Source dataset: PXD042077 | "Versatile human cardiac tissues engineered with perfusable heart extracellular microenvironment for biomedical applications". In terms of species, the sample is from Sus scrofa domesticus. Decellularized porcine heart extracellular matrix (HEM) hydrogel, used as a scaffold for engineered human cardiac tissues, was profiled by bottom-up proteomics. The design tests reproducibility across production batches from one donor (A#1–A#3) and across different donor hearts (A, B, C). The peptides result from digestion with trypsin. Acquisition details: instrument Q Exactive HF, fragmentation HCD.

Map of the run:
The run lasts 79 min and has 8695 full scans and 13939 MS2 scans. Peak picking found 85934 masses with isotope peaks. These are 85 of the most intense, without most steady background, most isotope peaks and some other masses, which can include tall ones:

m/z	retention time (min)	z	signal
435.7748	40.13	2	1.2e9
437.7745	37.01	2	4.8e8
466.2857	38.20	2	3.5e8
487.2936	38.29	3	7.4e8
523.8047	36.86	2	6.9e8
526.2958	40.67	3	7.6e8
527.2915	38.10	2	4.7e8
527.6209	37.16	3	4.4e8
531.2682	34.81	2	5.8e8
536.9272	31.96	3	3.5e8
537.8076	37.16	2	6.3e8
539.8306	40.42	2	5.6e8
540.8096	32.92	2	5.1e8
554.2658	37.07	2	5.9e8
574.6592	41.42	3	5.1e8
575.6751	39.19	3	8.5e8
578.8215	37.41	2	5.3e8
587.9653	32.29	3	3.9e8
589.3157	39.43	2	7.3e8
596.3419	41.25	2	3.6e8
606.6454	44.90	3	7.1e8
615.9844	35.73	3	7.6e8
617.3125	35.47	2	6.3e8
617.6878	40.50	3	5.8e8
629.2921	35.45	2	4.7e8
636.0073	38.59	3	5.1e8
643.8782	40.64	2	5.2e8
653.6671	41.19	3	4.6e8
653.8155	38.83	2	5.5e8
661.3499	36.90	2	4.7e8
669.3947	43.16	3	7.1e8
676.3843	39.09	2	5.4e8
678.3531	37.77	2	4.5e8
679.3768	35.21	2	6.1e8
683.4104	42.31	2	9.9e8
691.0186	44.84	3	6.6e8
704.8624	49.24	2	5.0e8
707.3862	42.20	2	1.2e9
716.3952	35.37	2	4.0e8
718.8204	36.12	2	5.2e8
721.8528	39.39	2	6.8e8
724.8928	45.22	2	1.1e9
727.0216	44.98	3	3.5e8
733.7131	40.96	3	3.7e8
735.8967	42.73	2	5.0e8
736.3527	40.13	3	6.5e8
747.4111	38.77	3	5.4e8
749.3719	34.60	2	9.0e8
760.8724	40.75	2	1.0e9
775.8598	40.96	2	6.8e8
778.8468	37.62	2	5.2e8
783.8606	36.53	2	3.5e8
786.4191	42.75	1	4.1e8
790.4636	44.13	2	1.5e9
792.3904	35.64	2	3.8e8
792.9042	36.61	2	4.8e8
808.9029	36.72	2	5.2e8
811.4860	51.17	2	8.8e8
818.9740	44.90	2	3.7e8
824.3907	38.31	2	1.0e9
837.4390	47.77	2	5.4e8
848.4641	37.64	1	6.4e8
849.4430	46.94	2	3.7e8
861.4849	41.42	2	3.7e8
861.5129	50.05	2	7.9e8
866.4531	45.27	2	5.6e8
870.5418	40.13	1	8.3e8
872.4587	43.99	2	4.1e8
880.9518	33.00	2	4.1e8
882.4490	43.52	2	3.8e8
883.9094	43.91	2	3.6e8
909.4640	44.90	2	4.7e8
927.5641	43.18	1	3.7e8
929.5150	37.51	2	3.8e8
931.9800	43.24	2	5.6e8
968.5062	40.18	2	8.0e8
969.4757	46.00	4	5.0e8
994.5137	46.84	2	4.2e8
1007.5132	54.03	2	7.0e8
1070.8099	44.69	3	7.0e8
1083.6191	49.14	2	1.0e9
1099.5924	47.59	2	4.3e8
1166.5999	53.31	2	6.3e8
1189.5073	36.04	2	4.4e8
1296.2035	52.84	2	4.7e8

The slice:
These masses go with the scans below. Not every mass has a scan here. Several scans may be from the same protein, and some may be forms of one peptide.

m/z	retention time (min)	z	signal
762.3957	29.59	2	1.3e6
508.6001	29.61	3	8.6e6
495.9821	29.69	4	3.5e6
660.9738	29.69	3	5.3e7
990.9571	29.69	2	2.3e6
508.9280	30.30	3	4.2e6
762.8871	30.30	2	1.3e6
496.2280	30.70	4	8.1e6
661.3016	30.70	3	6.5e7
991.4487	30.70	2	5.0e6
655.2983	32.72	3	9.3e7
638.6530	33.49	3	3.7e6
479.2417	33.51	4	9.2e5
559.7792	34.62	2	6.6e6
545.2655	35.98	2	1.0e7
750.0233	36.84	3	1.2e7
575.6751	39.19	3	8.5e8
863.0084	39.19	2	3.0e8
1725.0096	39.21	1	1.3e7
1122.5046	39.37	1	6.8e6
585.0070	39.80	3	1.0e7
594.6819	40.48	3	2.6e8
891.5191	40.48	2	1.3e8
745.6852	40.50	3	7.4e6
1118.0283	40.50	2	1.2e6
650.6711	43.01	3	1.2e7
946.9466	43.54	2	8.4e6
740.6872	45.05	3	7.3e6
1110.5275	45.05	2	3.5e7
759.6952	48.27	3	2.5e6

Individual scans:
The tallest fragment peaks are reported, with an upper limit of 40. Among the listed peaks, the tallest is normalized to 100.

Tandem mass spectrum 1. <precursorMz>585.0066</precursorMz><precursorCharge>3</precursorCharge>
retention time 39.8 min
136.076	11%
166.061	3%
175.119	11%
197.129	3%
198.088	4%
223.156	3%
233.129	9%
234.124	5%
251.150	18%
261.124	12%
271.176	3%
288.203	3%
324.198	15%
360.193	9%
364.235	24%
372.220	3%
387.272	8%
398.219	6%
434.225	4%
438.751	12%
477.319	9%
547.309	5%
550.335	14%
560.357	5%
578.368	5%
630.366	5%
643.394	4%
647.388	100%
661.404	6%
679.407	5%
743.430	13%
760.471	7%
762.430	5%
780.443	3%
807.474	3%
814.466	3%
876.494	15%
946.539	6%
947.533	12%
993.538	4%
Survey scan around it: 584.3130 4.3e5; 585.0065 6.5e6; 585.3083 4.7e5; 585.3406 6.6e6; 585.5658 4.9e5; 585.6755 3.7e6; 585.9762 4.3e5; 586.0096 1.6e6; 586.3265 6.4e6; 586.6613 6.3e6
Peak annotations: 175.119 = y1 +R; 288.203 = y2 +L; 387.272 = y3 +V; 550.335 = y4 +Y; 647.388 = y5 +P; 324.198 = y5++; 760.471 = y6 +I; 946.539 = y8 +S[+27.9949]A; 547.309 = y14+++; 251.150 = b2 +IH; 364.235 = b3 +L; 477.319 = b4 +I; 578.368 = b5 +T; 807.474 = b7 +TQ; 993.538 = b9 +S[+27.9949]A; 271.176 = y2-NH3; 630.366 = y5-NH3; 560.357 = b5-H2O; 661.404 = b6-H2O; 223.156 = a2; 233.129 = PY-CO internal; 261.124 = PY internal; 360.193 = PYV internal; 136.076 = imm(Y)
Interpretation: IHLITTQS[+27.9949]AIPYVLR (fair, 80%)
From: Fibrinogen gamma chain (FGG, A0A8D1JIK3), if the peptide is right

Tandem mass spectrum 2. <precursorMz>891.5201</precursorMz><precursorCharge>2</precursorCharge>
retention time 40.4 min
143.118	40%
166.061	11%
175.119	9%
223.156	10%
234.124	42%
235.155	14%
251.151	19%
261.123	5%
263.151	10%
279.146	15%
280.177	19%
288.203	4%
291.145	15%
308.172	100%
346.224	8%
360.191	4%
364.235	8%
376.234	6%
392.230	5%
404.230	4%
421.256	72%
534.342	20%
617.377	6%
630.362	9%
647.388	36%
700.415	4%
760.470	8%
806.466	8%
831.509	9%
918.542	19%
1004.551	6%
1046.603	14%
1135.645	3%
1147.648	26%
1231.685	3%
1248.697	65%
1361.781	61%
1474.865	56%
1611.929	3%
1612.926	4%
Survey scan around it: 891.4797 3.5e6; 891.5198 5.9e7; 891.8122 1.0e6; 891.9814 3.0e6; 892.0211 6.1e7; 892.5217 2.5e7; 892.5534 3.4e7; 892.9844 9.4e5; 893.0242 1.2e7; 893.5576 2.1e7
Peak annotations: 175.119 = y1 +R; 288.203 = y2 +L; 647.388 = y5 +PYV; 760.470 = y6 +I; 831.509 = y7 +A; 918.542 = y8 +S; 1046.603 = y9 +Q; 1147.648 = y10 +T; 1248.697 = y11 +T; 1361.781 = y12 +I; 1474.865 = y13 +L; 1611.929 = y14 +H; 806.466 = y14++; 308.172 = b2 +[+57.0215]-IH; 421.256 = b3 +L; 534.342 = b4 +I; 1135.645 = b10; 630.362 = y5-NH3; 617.377 = b5-H2O; 1004.551 = b9-H2O; 143.118 = a1; 280.177 = a2; 223.156 = HL-CO internal; 251.151 = HL internal; 261.123 = PY internal; 360.191 = PYV internal; 364.235 = HLI internal; 1612.926 = y14 M+1
Interpretation: [+57.0215]-IHLITTQSAIPYVLR (good, 85%)
From: Fibrinogen gamma chain (FGG, A0A8D1JIK3)

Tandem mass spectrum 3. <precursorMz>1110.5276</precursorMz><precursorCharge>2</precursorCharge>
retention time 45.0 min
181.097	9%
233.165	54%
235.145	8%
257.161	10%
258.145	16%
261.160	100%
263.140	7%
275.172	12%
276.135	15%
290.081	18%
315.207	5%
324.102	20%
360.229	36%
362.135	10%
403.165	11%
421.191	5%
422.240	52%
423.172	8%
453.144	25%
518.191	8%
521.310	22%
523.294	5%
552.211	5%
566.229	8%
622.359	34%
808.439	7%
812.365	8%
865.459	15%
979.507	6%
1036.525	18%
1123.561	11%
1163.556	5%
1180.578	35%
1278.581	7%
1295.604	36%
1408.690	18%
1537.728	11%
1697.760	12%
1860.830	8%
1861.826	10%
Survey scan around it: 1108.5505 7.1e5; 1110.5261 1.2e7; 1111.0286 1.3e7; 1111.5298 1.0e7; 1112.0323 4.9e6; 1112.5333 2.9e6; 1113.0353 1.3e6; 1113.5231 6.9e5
Peak annotations: 275.172 = y2 +QK; 422.240 = y3 +F; 521.310 = y4 +V; 622.359 = y5 +T; 808.439 = y6 +W; 865.459 = y7 +G; 979.507 = y8 +N; 1036.525 = y9 +G; 1123.561 = y10 +S; 1180.578 = y11 +G; 1295.604 = y12 +D; 1408.690 = y13 +I; 1537.728 = y14 +E; 1697.760 = y15 +C[+57.0215]; 1860.830 = y16 +Y; 261.160 = b2 +FL; 360.229 = b3 +V; 523.294 = b4 +Y; 812.365 = b6 +C[+57.0215]E; 257.161 = y2-H2O; 258.145 = y2-NH3; 1163.556 = y11-NH3; 1278.581 = y12-NH3; 233.165 = a2; 235.145 = VY-CO internal; 263.140 = VY internal; 276.135 = FQ internal; 290.081 = C[+57.0215]E internal; 324.102 = YC[+57.0215] internal; 403.165 = C[+57.0215]EI internal; 423.172 = VYC[+57.0215] internal; 453.144 = YC[+57.0215]E internal; 518.191 = C[+57.0215]EID internal; 552.211 = VYC[+57.0215]E internal; 566.229 = YC[+57.0215]EI internal; 1861.826 = y16 M+1
Interpretation: FLVYC[+57.0215]EIDGSGNGWTVFQK (firm, 99%)
From: Fibrinogen gamma chain (FGG, A0A8D1JIK3)

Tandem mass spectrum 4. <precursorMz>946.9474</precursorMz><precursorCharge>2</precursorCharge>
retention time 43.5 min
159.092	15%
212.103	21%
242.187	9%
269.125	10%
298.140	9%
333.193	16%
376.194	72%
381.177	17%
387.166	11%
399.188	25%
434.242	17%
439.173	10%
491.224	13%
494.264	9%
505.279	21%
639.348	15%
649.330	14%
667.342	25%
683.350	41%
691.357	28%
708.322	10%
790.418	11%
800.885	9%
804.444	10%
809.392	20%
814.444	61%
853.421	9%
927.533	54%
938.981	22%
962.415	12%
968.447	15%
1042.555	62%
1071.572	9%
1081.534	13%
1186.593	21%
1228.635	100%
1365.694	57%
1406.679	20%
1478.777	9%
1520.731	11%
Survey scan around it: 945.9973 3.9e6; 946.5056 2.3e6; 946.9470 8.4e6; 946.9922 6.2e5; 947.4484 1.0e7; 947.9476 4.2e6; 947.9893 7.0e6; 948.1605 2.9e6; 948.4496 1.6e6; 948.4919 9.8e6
Peak annotations: 333.193 = y2 +WK; 434.242 = y3 +T; 505.279 = y4 +A; 691.357 = y5 +W; 804.444 = y6 +I; 1071.572 = y9 +N[-17.0265]GI; 1186.593 = y10 +D; 1406.679 = y12 +GY; 1520.731 = y13 +N; 809.392 = y14++ +P; 800.885 = y14-NH3++; 269.125 = PNG internal; 159.092 = imm(W)
Interpretation: SSTPNGYDN[-17.0265]GIIWATWK (fair, 70%)
From: Fibrinogen gamma chain (FGG, A0A8D1JIK3), if the peptide is right

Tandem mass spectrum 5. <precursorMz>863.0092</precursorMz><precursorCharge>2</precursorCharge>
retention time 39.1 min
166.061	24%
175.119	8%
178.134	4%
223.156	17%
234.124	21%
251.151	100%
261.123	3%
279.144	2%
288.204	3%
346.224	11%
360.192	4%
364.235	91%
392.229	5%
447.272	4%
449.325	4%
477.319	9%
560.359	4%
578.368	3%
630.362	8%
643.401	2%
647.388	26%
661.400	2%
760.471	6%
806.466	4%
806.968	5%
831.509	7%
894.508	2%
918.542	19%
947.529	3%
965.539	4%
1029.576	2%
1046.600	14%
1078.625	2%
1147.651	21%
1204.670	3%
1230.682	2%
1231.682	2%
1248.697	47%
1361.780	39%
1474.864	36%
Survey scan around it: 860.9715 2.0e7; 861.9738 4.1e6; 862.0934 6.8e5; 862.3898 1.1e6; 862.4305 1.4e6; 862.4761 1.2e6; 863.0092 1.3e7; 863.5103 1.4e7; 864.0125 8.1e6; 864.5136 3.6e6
Against scan 2, the neutral mass is about 57.02 Da lighter. The peaks in common include that scan's y7, y8, y9, y10, y11, y12, y13 and y14++. Shifted by that mass: scan 2's b2 to 251.151, b3 to 364.235, b4 to 477.319, b10 to 1078.625.
Peak annotations: 175.119 = y1 +R; 288.204 = y2 +L; 647.388 = y5 +PYV; 760.471 = y6 +I; 831.509 = y7 +A; 918.542 = y8 +S; 1046.600 = y9 +Q; 1147.651 = y10 +T; 1248.697 = y11 +T; 1361.780 = y12 +I; 1474.864 = y13 +L; 806.466 = y14++ +H; 251.151 = b2 +IH; 364.235 = b3 +L; 477.319 = b4 +I; 578.368 = b5 +T; 894.508 = b8 +TQS; 965.539 = b9 +A; 1078.625 = b10 +I; 630.362 = y5-NH3; 1029.576 = y9-NH3; 1230.682 = y11-H2O; 346.224 = b3-H2O; 560.359 = b5-H2O; 661.400 = b6-H2O; 947.529 = b9-H2O; 223.156 = a2; 449.325 = a4; 261.123 = PY internal; 360.192 = PYV internal; 806.968 = y14++ M+1; 1231.682 = y11-H2O M+1
Interpretation: IHLITTQSAIPYVLR (firm, 99%)
From: Fibrinogen gamma chain (FGG, A0A8D1JIK3)

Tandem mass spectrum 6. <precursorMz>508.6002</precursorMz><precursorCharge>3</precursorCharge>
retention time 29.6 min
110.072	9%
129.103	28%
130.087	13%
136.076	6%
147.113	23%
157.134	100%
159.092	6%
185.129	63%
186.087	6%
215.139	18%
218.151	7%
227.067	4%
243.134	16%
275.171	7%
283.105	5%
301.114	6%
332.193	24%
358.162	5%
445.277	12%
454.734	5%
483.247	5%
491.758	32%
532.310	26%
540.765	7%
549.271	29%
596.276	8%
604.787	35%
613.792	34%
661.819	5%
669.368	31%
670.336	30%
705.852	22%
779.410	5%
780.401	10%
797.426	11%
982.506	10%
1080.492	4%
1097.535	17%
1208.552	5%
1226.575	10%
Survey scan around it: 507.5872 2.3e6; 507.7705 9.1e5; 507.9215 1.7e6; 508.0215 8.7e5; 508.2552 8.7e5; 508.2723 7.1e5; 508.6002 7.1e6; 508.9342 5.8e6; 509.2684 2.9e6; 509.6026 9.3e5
Peak annotations: 147.113 = y1 +K; 218.151 = y2 +A; 275.171 = y3 +G; 332.193 = y4 +G; 445.277 = y5 +L; 532.310 = y6 +S; 669.368 = y7 +H; 797.426 = y8 +Q; 982.506 = y10 +GQ; 491.758 = y10++; 1097.535 = y11 +D; 549.271 = y11++; 1226.575 = y12 +E; 613.792 = y12++; 670.336 = y13++ +I; 705.852 = y14++ +A; 185.129 = b2 +IA; 129.103 = y1-H2O; 130.087 = y1-NH3; 779.410 = y8-H2O; 780.401 = y8-NH3; 454.734 = y9-NH3++; 483.247 = y10-NH3++; 604.787 = y12-H2O++; 661.819 = y13-NH3++; 157.134 = a2; 186.087 = GQ internal; 215.139 = IE-CO internal; 243.134 = IE internal; 301.114 = DGQ internal; 358.162 = IED internal; 110.072 = imm(H)
Interpretation: IAIEDGQQHSLGGAK (firm, 99%)
From: Fibrinogen gamma chain (FGG, A0A8D1JIK3)

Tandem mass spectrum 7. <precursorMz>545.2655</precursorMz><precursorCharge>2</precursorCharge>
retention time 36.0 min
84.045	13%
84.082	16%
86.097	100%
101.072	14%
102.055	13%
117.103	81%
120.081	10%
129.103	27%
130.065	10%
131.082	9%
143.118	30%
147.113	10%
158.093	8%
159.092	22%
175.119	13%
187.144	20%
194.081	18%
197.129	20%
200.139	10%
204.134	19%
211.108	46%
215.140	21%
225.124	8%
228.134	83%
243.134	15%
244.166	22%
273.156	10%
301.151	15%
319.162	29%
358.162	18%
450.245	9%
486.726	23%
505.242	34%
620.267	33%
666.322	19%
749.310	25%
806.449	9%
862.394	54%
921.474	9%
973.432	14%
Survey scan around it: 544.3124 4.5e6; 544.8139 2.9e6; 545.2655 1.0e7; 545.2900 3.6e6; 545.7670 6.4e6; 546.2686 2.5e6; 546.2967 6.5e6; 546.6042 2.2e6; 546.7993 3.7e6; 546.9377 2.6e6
Peak annotations: 147.113 = y1 +K; 204.134 = y2 +G; 319.162 = y3 +S[+27.9949]; 505.242 = y4 +W; 620.267 = y5 +D; 749.310 = y6 +E; 862.394 = y7 +L; 228.134 = b2 +VQ; 129.103 = y1-H2O; 301.151 = y3-H2O; 973.432 = y8-NH3; 486.726 = y8-H2O++; 211.108 = b2-NH3; 200.139 = a2; 215.140 = LE-CO internal; 225.124 = LE-H2O internal; 243.134 = LE internal; 358.162 = LED internal; 84.045 = imm(E-H2O); 84.082 = imm(K-NH3); 86.097 = imm(L/I); 101.072 = imm(Q); 102.055 = imm(E); 159.092 = imm(W)
Interpretation: VQLEDWS[+27.9949]GK (good, 90%)
From: Fibrinogen gamma chain (FGG, A0A8D1JIK3)

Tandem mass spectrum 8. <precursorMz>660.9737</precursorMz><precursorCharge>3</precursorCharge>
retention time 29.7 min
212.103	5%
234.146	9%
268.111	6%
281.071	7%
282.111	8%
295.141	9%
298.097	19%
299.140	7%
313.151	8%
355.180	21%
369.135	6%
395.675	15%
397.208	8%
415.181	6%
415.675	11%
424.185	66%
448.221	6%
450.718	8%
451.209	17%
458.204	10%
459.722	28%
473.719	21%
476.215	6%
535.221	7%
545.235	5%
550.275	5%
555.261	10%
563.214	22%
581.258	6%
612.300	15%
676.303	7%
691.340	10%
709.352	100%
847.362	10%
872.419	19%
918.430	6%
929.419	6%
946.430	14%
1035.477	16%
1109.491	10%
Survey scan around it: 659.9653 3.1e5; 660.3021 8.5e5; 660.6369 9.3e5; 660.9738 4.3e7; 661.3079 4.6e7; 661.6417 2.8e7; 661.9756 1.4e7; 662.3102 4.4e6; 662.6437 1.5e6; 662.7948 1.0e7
Peak annotations: 234.146 = y2 +SK; 397.208 = y3 +Y; 612.300 = y6 +GGT; 709.352 = y7 +P; 355.180 = y7++; 872.419 = y8 +Y; 1035.477 = y9 +Y; 298.097 = b2 +C[+57.0215]H; 369.135 = b3 +A; 563.214 = b5 +GH; 282.111 = b5++; 676.303 = b6 +L; 395.675 = b7++ +N; 847.362 = b8 +G; 424.185 = b8++; 946.430 = b9 +V; 473.719 = b9++; 1109.491 = b10 +Y; 691.340 = y7-H2O; 415.181 = b8-H2O++; 415.675 = b8-NH3++; 535.221 = a5; 212.103 = PGG internal; 313.151 = PGGT internal; 476.215 = PGGTY internal
Interpretation: C[+57.0215]HAGHLNGVYYPGGTYSK (firm, 99%)
From: Fibrinogen gamma chain (FGG, A0A8D1JIK3)

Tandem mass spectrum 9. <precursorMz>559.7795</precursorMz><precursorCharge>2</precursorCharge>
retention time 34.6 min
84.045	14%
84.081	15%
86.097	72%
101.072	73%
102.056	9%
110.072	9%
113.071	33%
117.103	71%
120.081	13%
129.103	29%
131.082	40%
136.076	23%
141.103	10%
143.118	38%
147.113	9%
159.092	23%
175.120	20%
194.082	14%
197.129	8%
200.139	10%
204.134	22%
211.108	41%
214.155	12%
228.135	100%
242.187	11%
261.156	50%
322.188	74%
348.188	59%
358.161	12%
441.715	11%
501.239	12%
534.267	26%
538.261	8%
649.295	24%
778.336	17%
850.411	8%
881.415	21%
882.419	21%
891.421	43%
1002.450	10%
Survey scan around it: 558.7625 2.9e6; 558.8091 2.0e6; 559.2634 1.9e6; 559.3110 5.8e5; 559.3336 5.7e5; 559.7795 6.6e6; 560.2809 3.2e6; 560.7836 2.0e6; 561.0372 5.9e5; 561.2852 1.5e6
Peak annotations: nothing assigned
Interpretation: no peptide assigned

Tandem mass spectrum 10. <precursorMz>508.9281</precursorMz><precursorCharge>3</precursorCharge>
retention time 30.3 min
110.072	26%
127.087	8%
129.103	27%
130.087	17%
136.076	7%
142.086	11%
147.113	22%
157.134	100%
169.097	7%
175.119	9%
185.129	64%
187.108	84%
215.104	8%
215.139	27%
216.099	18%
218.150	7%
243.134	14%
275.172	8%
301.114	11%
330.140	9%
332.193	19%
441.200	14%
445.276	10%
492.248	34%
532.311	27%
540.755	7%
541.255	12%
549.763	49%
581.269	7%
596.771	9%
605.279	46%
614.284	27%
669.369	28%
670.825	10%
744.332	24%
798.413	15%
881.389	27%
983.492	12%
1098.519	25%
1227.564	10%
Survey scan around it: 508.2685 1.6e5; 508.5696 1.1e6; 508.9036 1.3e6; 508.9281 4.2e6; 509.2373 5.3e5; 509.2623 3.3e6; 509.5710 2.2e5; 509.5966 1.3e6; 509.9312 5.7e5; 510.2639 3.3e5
Relative to scan 6, this peptide measures about 0.98 Da heavier. Recurring here: scan 6's b2, y1, y2, y3, y4, y5, y6 and y7. Shifted by that mass, divided by the ion's charge: that scan's y8 to 798.413, y10 to 983.492, y10++ to 492.248, y11 to 1098.519, y11++ to 549.763.
Peak annotations: 147.113 = y1 +K; 218.150 = y2 +A; 275.172 = y3 +G; 332.193 = y4 +G; 445.276 = y5 +L; 532.311 = y6 +S; 669.369 = y7 +H; 798.413 = y8 +Q[+0.9840]; 983.492 = y10 +GQ; 492.248 = y10++; 1098.519 = y11 +D; 549.763 = y11++; 1227.564 = y12 +E; 614.284 = y12++; 670.825 = y13++ +I; 185.129 = b2 +IA; 540.755 = b10++; 129.103 = y1-H2O; 130.087 = y1-NH3; 541.255 = y11-NH3++; 605.279 = y12-H2O++; 157.134 = a2; 215.139 = IE-CO internal; 243.134 = IE internal; 301.114 = DGQ internal; 110.072 = imm(H)
Interpretation: IAIEDGQQ[+0.9840]HSLGGAK (good, 95%) or IAIEDGQ[+0.9840]QHSLGGAK (speculative, 5%)
These differ only in where the modification sits.
From: Fibrinogen gamma chain (FGG, A0A8D1JIK3)

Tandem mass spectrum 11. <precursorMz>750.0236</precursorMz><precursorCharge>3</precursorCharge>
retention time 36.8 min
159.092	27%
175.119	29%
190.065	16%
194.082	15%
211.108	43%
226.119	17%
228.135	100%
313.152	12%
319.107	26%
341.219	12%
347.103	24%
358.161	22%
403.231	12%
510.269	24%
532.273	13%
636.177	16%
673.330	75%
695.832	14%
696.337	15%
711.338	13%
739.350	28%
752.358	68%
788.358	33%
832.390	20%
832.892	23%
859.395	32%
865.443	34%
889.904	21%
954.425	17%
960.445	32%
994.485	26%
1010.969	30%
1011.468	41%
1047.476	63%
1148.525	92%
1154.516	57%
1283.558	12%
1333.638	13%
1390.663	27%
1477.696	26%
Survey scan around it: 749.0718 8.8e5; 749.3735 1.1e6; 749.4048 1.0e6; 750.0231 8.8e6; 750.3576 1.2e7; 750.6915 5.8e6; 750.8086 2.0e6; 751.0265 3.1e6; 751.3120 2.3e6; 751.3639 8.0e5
Peak annotations: 175.119 = y1 +R; 510.269 = y4 +STF; 673.330 = y5 +Y; 788.358 = y6 +D; 859.395 = y7 +A; 960.445 = y8 +T; 1047.476 = y9 +S; 1148.525 = y10 +T; 1333.638 = y11 +K[+57.0215]; 1390.663 = y12 +G; 695.832 = y12++; 1477.696 = y13 +S; 739.350 = y13++; 832.390 = y14++ +W; 889.904 = y15++ +D; 954.425 = y16++ +E; 1010.969 = y17++ +L; 228.135 = b2 +VQ; 341.219 = b3 +L; 211.108 = b2-NH3; 358.161 = LED internal; 159.092 = imm(W); 696.337 = y12++ M+1; 832.892 = y14++ M+1; 1011.468 = y17++ M+1
Interpretation: VQLEDWSGK[+57.0215]TSTADYSTFR (good, 90%)
From: Fibrinogen gamma chain (FGG, A0A8D1JIK3)

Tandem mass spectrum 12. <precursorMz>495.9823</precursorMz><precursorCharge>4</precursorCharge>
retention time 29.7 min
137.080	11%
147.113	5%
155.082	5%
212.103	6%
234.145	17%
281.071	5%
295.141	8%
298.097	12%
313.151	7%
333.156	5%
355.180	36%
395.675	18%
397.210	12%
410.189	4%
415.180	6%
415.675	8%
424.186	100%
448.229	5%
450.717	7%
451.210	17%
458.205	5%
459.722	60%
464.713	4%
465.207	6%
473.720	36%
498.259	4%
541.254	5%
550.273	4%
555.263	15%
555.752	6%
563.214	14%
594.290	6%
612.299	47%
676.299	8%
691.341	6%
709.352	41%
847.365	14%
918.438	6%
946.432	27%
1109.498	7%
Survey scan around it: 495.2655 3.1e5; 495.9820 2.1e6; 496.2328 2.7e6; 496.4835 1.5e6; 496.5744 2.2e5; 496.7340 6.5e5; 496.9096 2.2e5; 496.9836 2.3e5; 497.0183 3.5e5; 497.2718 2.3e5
The same neutral mass as scan 8, at another charge and at about the same time. Recurring here: scan 8's b9, b9++, b10, y2, y3, y6, y7 and y7++.
Peak annotations: 147.113 = y1 +K; 234.145 = y2 +S; 397.210 = y3 +Y; 498.259 = y4 +T; 612.299 = y6 +GG; 709.352 = y7 +P; 355.180 = y7++; 298.097 = b2 +C[+57.0215]H; 563.214 = b5 +AGH; 676.299 = b6 +L; 395.675 = b7++ +N; 847.365 = b8 +G; 424.186 = b8++; 946.432 = b9 +V; 473.720 = b9++; 1109.498 = b10 +Y; 594.290 = y6-H2O; 691.341 = y7-H2O; 415.180 = b8-H2O++; 415.675 = b8-NH3++; 464.713 = b9-H2O++; 465.207 = b9-NH3++; 918.438 = a9; 155.082 = PG internal; 212.103 = PGG internal; 313.151 = PGGT internal
Interpretation: C[+57.0215]HAGHLNGVYYPGGTYSK (firm, 99%)
From: Fibrinogen gamma chain (FGG, A0A8D1JIK3)

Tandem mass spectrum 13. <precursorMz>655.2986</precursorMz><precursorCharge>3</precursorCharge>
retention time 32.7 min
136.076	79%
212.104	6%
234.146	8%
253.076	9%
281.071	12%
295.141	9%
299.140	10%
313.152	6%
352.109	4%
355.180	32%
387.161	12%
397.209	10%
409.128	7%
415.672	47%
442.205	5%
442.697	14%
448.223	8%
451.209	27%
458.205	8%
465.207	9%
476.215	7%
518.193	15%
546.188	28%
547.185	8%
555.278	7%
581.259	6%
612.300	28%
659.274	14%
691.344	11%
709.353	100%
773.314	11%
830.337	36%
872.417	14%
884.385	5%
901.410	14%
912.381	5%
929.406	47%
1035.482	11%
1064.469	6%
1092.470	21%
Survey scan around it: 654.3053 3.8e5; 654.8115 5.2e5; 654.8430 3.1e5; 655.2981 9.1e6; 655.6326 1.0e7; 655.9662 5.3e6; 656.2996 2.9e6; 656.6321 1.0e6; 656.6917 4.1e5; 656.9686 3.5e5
Compared with scan 8, this peptide measures about 17.03 Da lighter. The peaks in common include scan 8's y2, y3, y6, y7, y7++, y8 and y9. Shifted by that mass, divided by the ion's charge: that scan's b2 to 281.071, b3 to 352.109, b5 to 546.188, b6 to 659.274, b7++ to 387.161.
Peak annotations: 234.146 = y2 +SK; 397.209 = y3 +Y; 555.278 = y5 +GT; 612.300 = y6 +G; 709.353 = y7 +P; 355.180 = y7++; 872.417 = y8 +Y; 1035.482 = y9 +Y; 281.071 = b2 +C[+39.9949]H; 352.109 = b3 +A; 409.128 = b4 +G; 546.188 = b5 +H; 659.274 = b6 +L; 773.314 = b7 +N; 387.161 = b7++; 830.337 = b8 +G; 415.672 = b8++; 929.406 = b9 +V; 465.207 = b9++; 1092.470 = b10 +Y; 691.344 = y7-H2O; 912.381 = b9-NH3; 253.076 = a2; 518.193 = a5; 901.410 = a9; 1064.469 = a10; 212.104 = PGG internal; 313.152 = PGGT internal; 476.215 = PGGTY internal; 136.076 = imm(Y)
Interpretation: C[+39.9949]HAGHLNGVYYPGGTYSK (fair, 75%)
From: Fibrinogen gamma chain (FGG, A0A8D1JIK3), if the peptide is right

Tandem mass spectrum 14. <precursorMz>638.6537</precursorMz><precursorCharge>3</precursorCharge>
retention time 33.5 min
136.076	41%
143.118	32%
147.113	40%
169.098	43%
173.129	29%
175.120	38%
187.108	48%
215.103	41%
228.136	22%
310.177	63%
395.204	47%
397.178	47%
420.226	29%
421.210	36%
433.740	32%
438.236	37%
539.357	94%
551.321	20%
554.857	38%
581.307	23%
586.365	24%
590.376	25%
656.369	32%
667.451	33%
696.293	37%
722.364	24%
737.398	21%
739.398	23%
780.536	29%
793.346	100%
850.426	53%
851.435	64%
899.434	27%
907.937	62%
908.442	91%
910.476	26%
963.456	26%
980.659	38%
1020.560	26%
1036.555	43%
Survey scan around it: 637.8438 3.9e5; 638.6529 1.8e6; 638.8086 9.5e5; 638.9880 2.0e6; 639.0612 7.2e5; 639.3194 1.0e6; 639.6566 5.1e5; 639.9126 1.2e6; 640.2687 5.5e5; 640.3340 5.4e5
Peak annotations: 147.113 = y1 +K; 310.177 = y2 +Y; 438.236 = y3 +Q; 551.321 = y4 +I; 737.398 = y5 +W; 851.435 = y6 +N; 1036.555 = y7 +K[+57.0215]; 656.369 = y9++ +FK; 850.426 = y13++; 907.937 = y14++ +D; 215.103 = b2 +VD; 420.226 = y3-H2O; 421.210 = y3-NH3; 899.434 = y14-NH3++; 187.108 = a2; 136.076 = imm(Y); 908.442 = y14++ M+1
Interpretation: VDGSEDFKK[+57.0215]NWIQYK (good, 85%)
From: Fibrinogen gamma chain (FGG, A0A8D1JIK3)

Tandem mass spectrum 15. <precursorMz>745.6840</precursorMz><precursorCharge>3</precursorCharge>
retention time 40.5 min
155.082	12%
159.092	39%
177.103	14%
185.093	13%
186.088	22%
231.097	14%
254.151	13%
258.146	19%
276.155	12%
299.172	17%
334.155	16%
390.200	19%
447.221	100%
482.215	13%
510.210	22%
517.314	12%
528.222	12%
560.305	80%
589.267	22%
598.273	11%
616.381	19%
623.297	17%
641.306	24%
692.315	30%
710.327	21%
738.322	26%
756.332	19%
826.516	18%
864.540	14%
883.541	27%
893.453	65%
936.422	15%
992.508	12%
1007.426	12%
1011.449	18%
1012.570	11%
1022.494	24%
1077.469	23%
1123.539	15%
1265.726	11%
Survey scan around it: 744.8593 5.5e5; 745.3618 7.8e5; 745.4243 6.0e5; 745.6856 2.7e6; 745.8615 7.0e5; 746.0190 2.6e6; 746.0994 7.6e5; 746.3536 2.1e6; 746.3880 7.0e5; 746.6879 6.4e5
Peak annotations: 276.155 = y2 +EK; 390.200 = y3 +N; 447.221 = y4 +G; 560.305 = y5 +L; 893.453 = y7 +FW; 1022.494 = y8 +E; 1123.539 = y9 +T; 528.222 = b5; 641.306 = b6 +L; 756.332 = b7 +S[+27.9949]; 1011.449 = b10 +PTG; 258.146 = y2-H2O; 510.210 = b5-H2O; 623.297 = b6-H2O; 738.322 = b7-H2O; 936.422 = b9-H2O; 598.273 = b12-H2O++; 231.097 = TE internal; 334.155 = FW internal; 159.092 = imm(W)
Interpretation: EGFGHLS[+27.9949]PTGTTEFWLGNEK (good, 90%)
From: Fibrinogen gamma chain (FGG, A0A8D1JIK3)

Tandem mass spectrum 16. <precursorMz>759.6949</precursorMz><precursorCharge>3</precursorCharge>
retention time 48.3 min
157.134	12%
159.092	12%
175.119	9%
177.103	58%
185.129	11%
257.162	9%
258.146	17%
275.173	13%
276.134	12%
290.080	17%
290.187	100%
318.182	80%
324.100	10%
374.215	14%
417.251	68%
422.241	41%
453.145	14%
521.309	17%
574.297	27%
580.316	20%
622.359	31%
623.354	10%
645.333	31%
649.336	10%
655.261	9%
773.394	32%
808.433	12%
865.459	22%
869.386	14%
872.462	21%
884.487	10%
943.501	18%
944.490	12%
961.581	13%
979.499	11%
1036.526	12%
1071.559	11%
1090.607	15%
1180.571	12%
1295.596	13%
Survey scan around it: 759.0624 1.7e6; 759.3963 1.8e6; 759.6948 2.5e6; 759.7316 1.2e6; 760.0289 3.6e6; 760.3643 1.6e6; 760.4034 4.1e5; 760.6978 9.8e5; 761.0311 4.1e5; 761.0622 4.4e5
Compared with scan 3, this peptide measures about 57.02 Da heavier. Recurring here: that scan's y4, y5, y6, y7, y8, y9, y11 and y12. Shifted by that mass: that scan's b2 to 318.182, b3 to 417.251, b4 to 580.316, b6 to 869.386.
Peak annotations: 275.173 = y2 +QK; 422.241 = y3 +F; 521.309 = y4 +V; 622.359 = y5 +T; 808.433 = y6 +W; 865.459 = y7 +G; 979.499 = y8 +N; 1036.526 = y9 +G; 1180.571 = y11 +GS; 1295.596 = y12 +D; 318.182 = b2 +[+57.0215]-FL; 417.251 = b3 +V; 580.316 = b4 +Y; 869.386 = b6 +C[+57.0215]E; 257.162 = y2-H2O; 258.146 = y2-NH3; 177.103 = a1; 290.187 = a2; 276.134 = FQ internal; 290.080 = C[+57.0215]E internal; 324.100 = YC[+57.0215] internal; 453.145 = YC[+57.0215]E internal; 159.092 = imm(W)
Interpretation: [+57.0215]-FLVYC[+57.0215]EIDGSGNGWTVFQK (fair, 75%)
From: Fibrinogen gamma chain (FGG, A0A8D1JIK3), if the peptide is right

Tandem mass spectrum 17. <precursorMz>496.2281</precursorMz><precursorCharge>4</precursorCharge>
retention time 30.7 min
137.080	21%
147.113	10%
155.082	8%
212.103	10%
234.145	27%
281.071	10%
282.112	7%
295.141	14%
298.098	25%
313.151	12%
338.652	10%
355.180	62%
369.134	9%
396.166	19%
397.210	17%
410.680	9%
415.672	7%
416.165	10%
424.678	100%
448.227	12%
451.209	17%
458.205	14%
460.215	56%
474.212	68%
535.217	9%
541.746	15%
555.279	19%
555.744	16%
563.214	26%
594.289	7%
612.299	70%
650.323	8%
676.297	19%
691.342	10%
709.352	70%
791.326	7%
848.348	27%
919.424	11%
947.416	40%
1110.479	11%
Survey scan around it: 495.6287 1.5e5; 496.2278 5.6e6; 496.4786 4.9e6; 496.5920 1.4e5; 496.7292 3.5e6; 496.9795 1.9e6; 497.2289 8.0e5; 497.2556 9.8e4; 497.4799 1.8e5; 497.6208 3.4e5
Relative to scan 12, this peptide measures about 0.98 Da heavier. The peaks in common include scan 12's b5, b6, y1, y2, y3, y6, y7 and y7++. Shifted by that mass, divided by the ion's charge: scan 12's b7++ to 396.166, b8 to 848.348, b8++ to 424.678, b9 to 947.416, b9++ to 474.212.
Peak annotations: 147.113 = y1 +K; 234.145 = y2 +S; 397.210 = y3 +Y; 555.279 = y5 +GT; 612.299 = y6 +G; 709.352 = y7 +P; 355.180 = y7++; 298.098 = b2 +C[+57.0215]H; 369.134 = b3 +A; 563.214 = b5 +GH; 282.112 = b5++; 676.297 = b6 +L; 338.652 = b6++; 791.326 = b7 +N[+0.9840]; 396.166 = b7++; 848.348 = b8 +G; 424.678 = b8++; 947.416 = b9 +V; 474.212 = b9++; 1110.479 = b10 +Y; 555.744 = b10++; 594.289 = y6-H2O; 691.342 = y7-H2O; 415.672 = b8-H2O++; 416.165 = b8-NH3++; 535.217 = a5; 919.424 = a9; 155.082 = PG internal; 212.103 = PGG internal; 313.151 = PGGT internal
Interpretation: C[+57.0215]HAGHLN[+0.9840]GVYYPGGTYSK (firm, 99%)
From: Fibrinogen gamma chain (FGG, A0A8D1JIK3)

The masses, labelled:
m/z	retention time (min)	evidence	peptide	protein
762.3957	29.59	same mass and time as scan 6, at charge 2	IAIEDGQQHSLGGAK	FGG
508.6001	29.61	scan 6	IAIEDGQQHSLGGAK	FGG
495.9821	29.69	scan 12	C[+57.0215]HAGHLNGVYYPGGTYSK	FGG
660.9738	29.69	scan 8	C[+57.0215]HAGHLNGVYYPGGTYSK	FGG
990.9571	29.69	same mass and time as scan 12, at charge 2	C[+57.0215]HAGHLNGVYYPGGTYSK	FGG
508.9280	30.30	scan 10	IAIEDGQQ[+0.9840]HSLGGAK (site uncertain)	FGG
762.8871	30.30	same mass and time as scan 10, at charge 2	IAIEDGQQ[+0.9840]HSLGGAK (site uncertain)	FGG
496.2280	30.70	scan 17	C[+57.0215]HAGHLN[+0.9840]GVYYPGGTYSK	FGG
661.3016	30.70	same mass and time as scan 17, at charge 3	C[+57.0215]HAGHLN[+0.9840]GVYYPGGTYSK	FGG
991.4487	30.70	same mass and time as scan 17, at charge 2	C[+57.0215]HAGHLN[+0.9840]GVYYPGGTYSK	FGG
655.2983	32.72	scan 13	C[+39.9949]HAGHLNGVYYPGGTYSK (uncertain)	FGG, if the peptide is right
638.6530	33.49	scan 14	VDGSEDFKK[+57.0215]NWIQYK	FGG
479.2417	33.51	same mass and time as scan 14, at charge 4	VDGSEDFKK[+57.0215]NWIQYK	FGG
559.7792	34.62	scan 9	unknown	-
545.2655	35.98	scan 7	VQLEDWS[+27.9949]GK	FGG
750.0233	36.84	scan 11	VQLEDWSGK[+57.0215]TSTADYSTFR	FGG
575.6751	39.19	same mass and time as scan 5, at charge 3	IHLITTQSAIPYVLR	FGG
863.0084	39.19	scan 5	IHLITTQSAIPYVLR	FGG
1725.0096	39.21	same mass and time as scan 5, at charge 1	IHLITTQSAIPYVLR	FGG
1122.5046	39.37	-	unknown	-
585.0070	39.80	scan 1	IHLITTQS[+27.9949]AIPYVLR (uncertain)	FGG, if the peptide is right
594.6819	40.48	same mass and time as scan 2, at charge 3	[+57.0215]-IHLITTQSAIPYVLR	FGG
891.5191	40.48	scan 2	[+57.0215]-IHLITTQSAIPYVLR	FGG
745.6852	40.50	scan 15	EGFGHLS[+27.9949]PTGTTEFWLGNEK	FGG
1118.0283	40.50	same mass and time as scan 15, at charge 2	EGFGHLS[+27.9949]PTGTTEFWLGNEK	FGG
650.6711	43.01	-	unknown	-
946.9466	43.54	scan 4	SSTPNGYDN[-17.0265]GIIWATWK (uncertain)	FGG, if the peptide is right
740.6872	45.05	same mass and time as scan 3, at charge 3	FLVYC[+57.0215]EIDGSGNGWTVFQK	FGG
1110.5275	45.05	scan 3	FLVYC[+57.0215]EIDGSGNGWTVFQK	FGG
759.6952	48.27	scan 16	[+57.0215]-FLVYC[+57.0215]EIDGSGNGWTVFQK (uncertain)	FGG, if the peptide is right

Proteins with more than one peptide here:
- Scans 2, 3, 5, 6, 7, 8, 10, 11, 12, 14, 15 and 17: 8 peptides of Fibrinogen gamma chain (FGG, A0A8D1JIK3). These scans cover residues 205-223, 225-293, 366-383 and 419-433 of its 454 residues. Scans 1, 4, 13 and 16 may belong here too.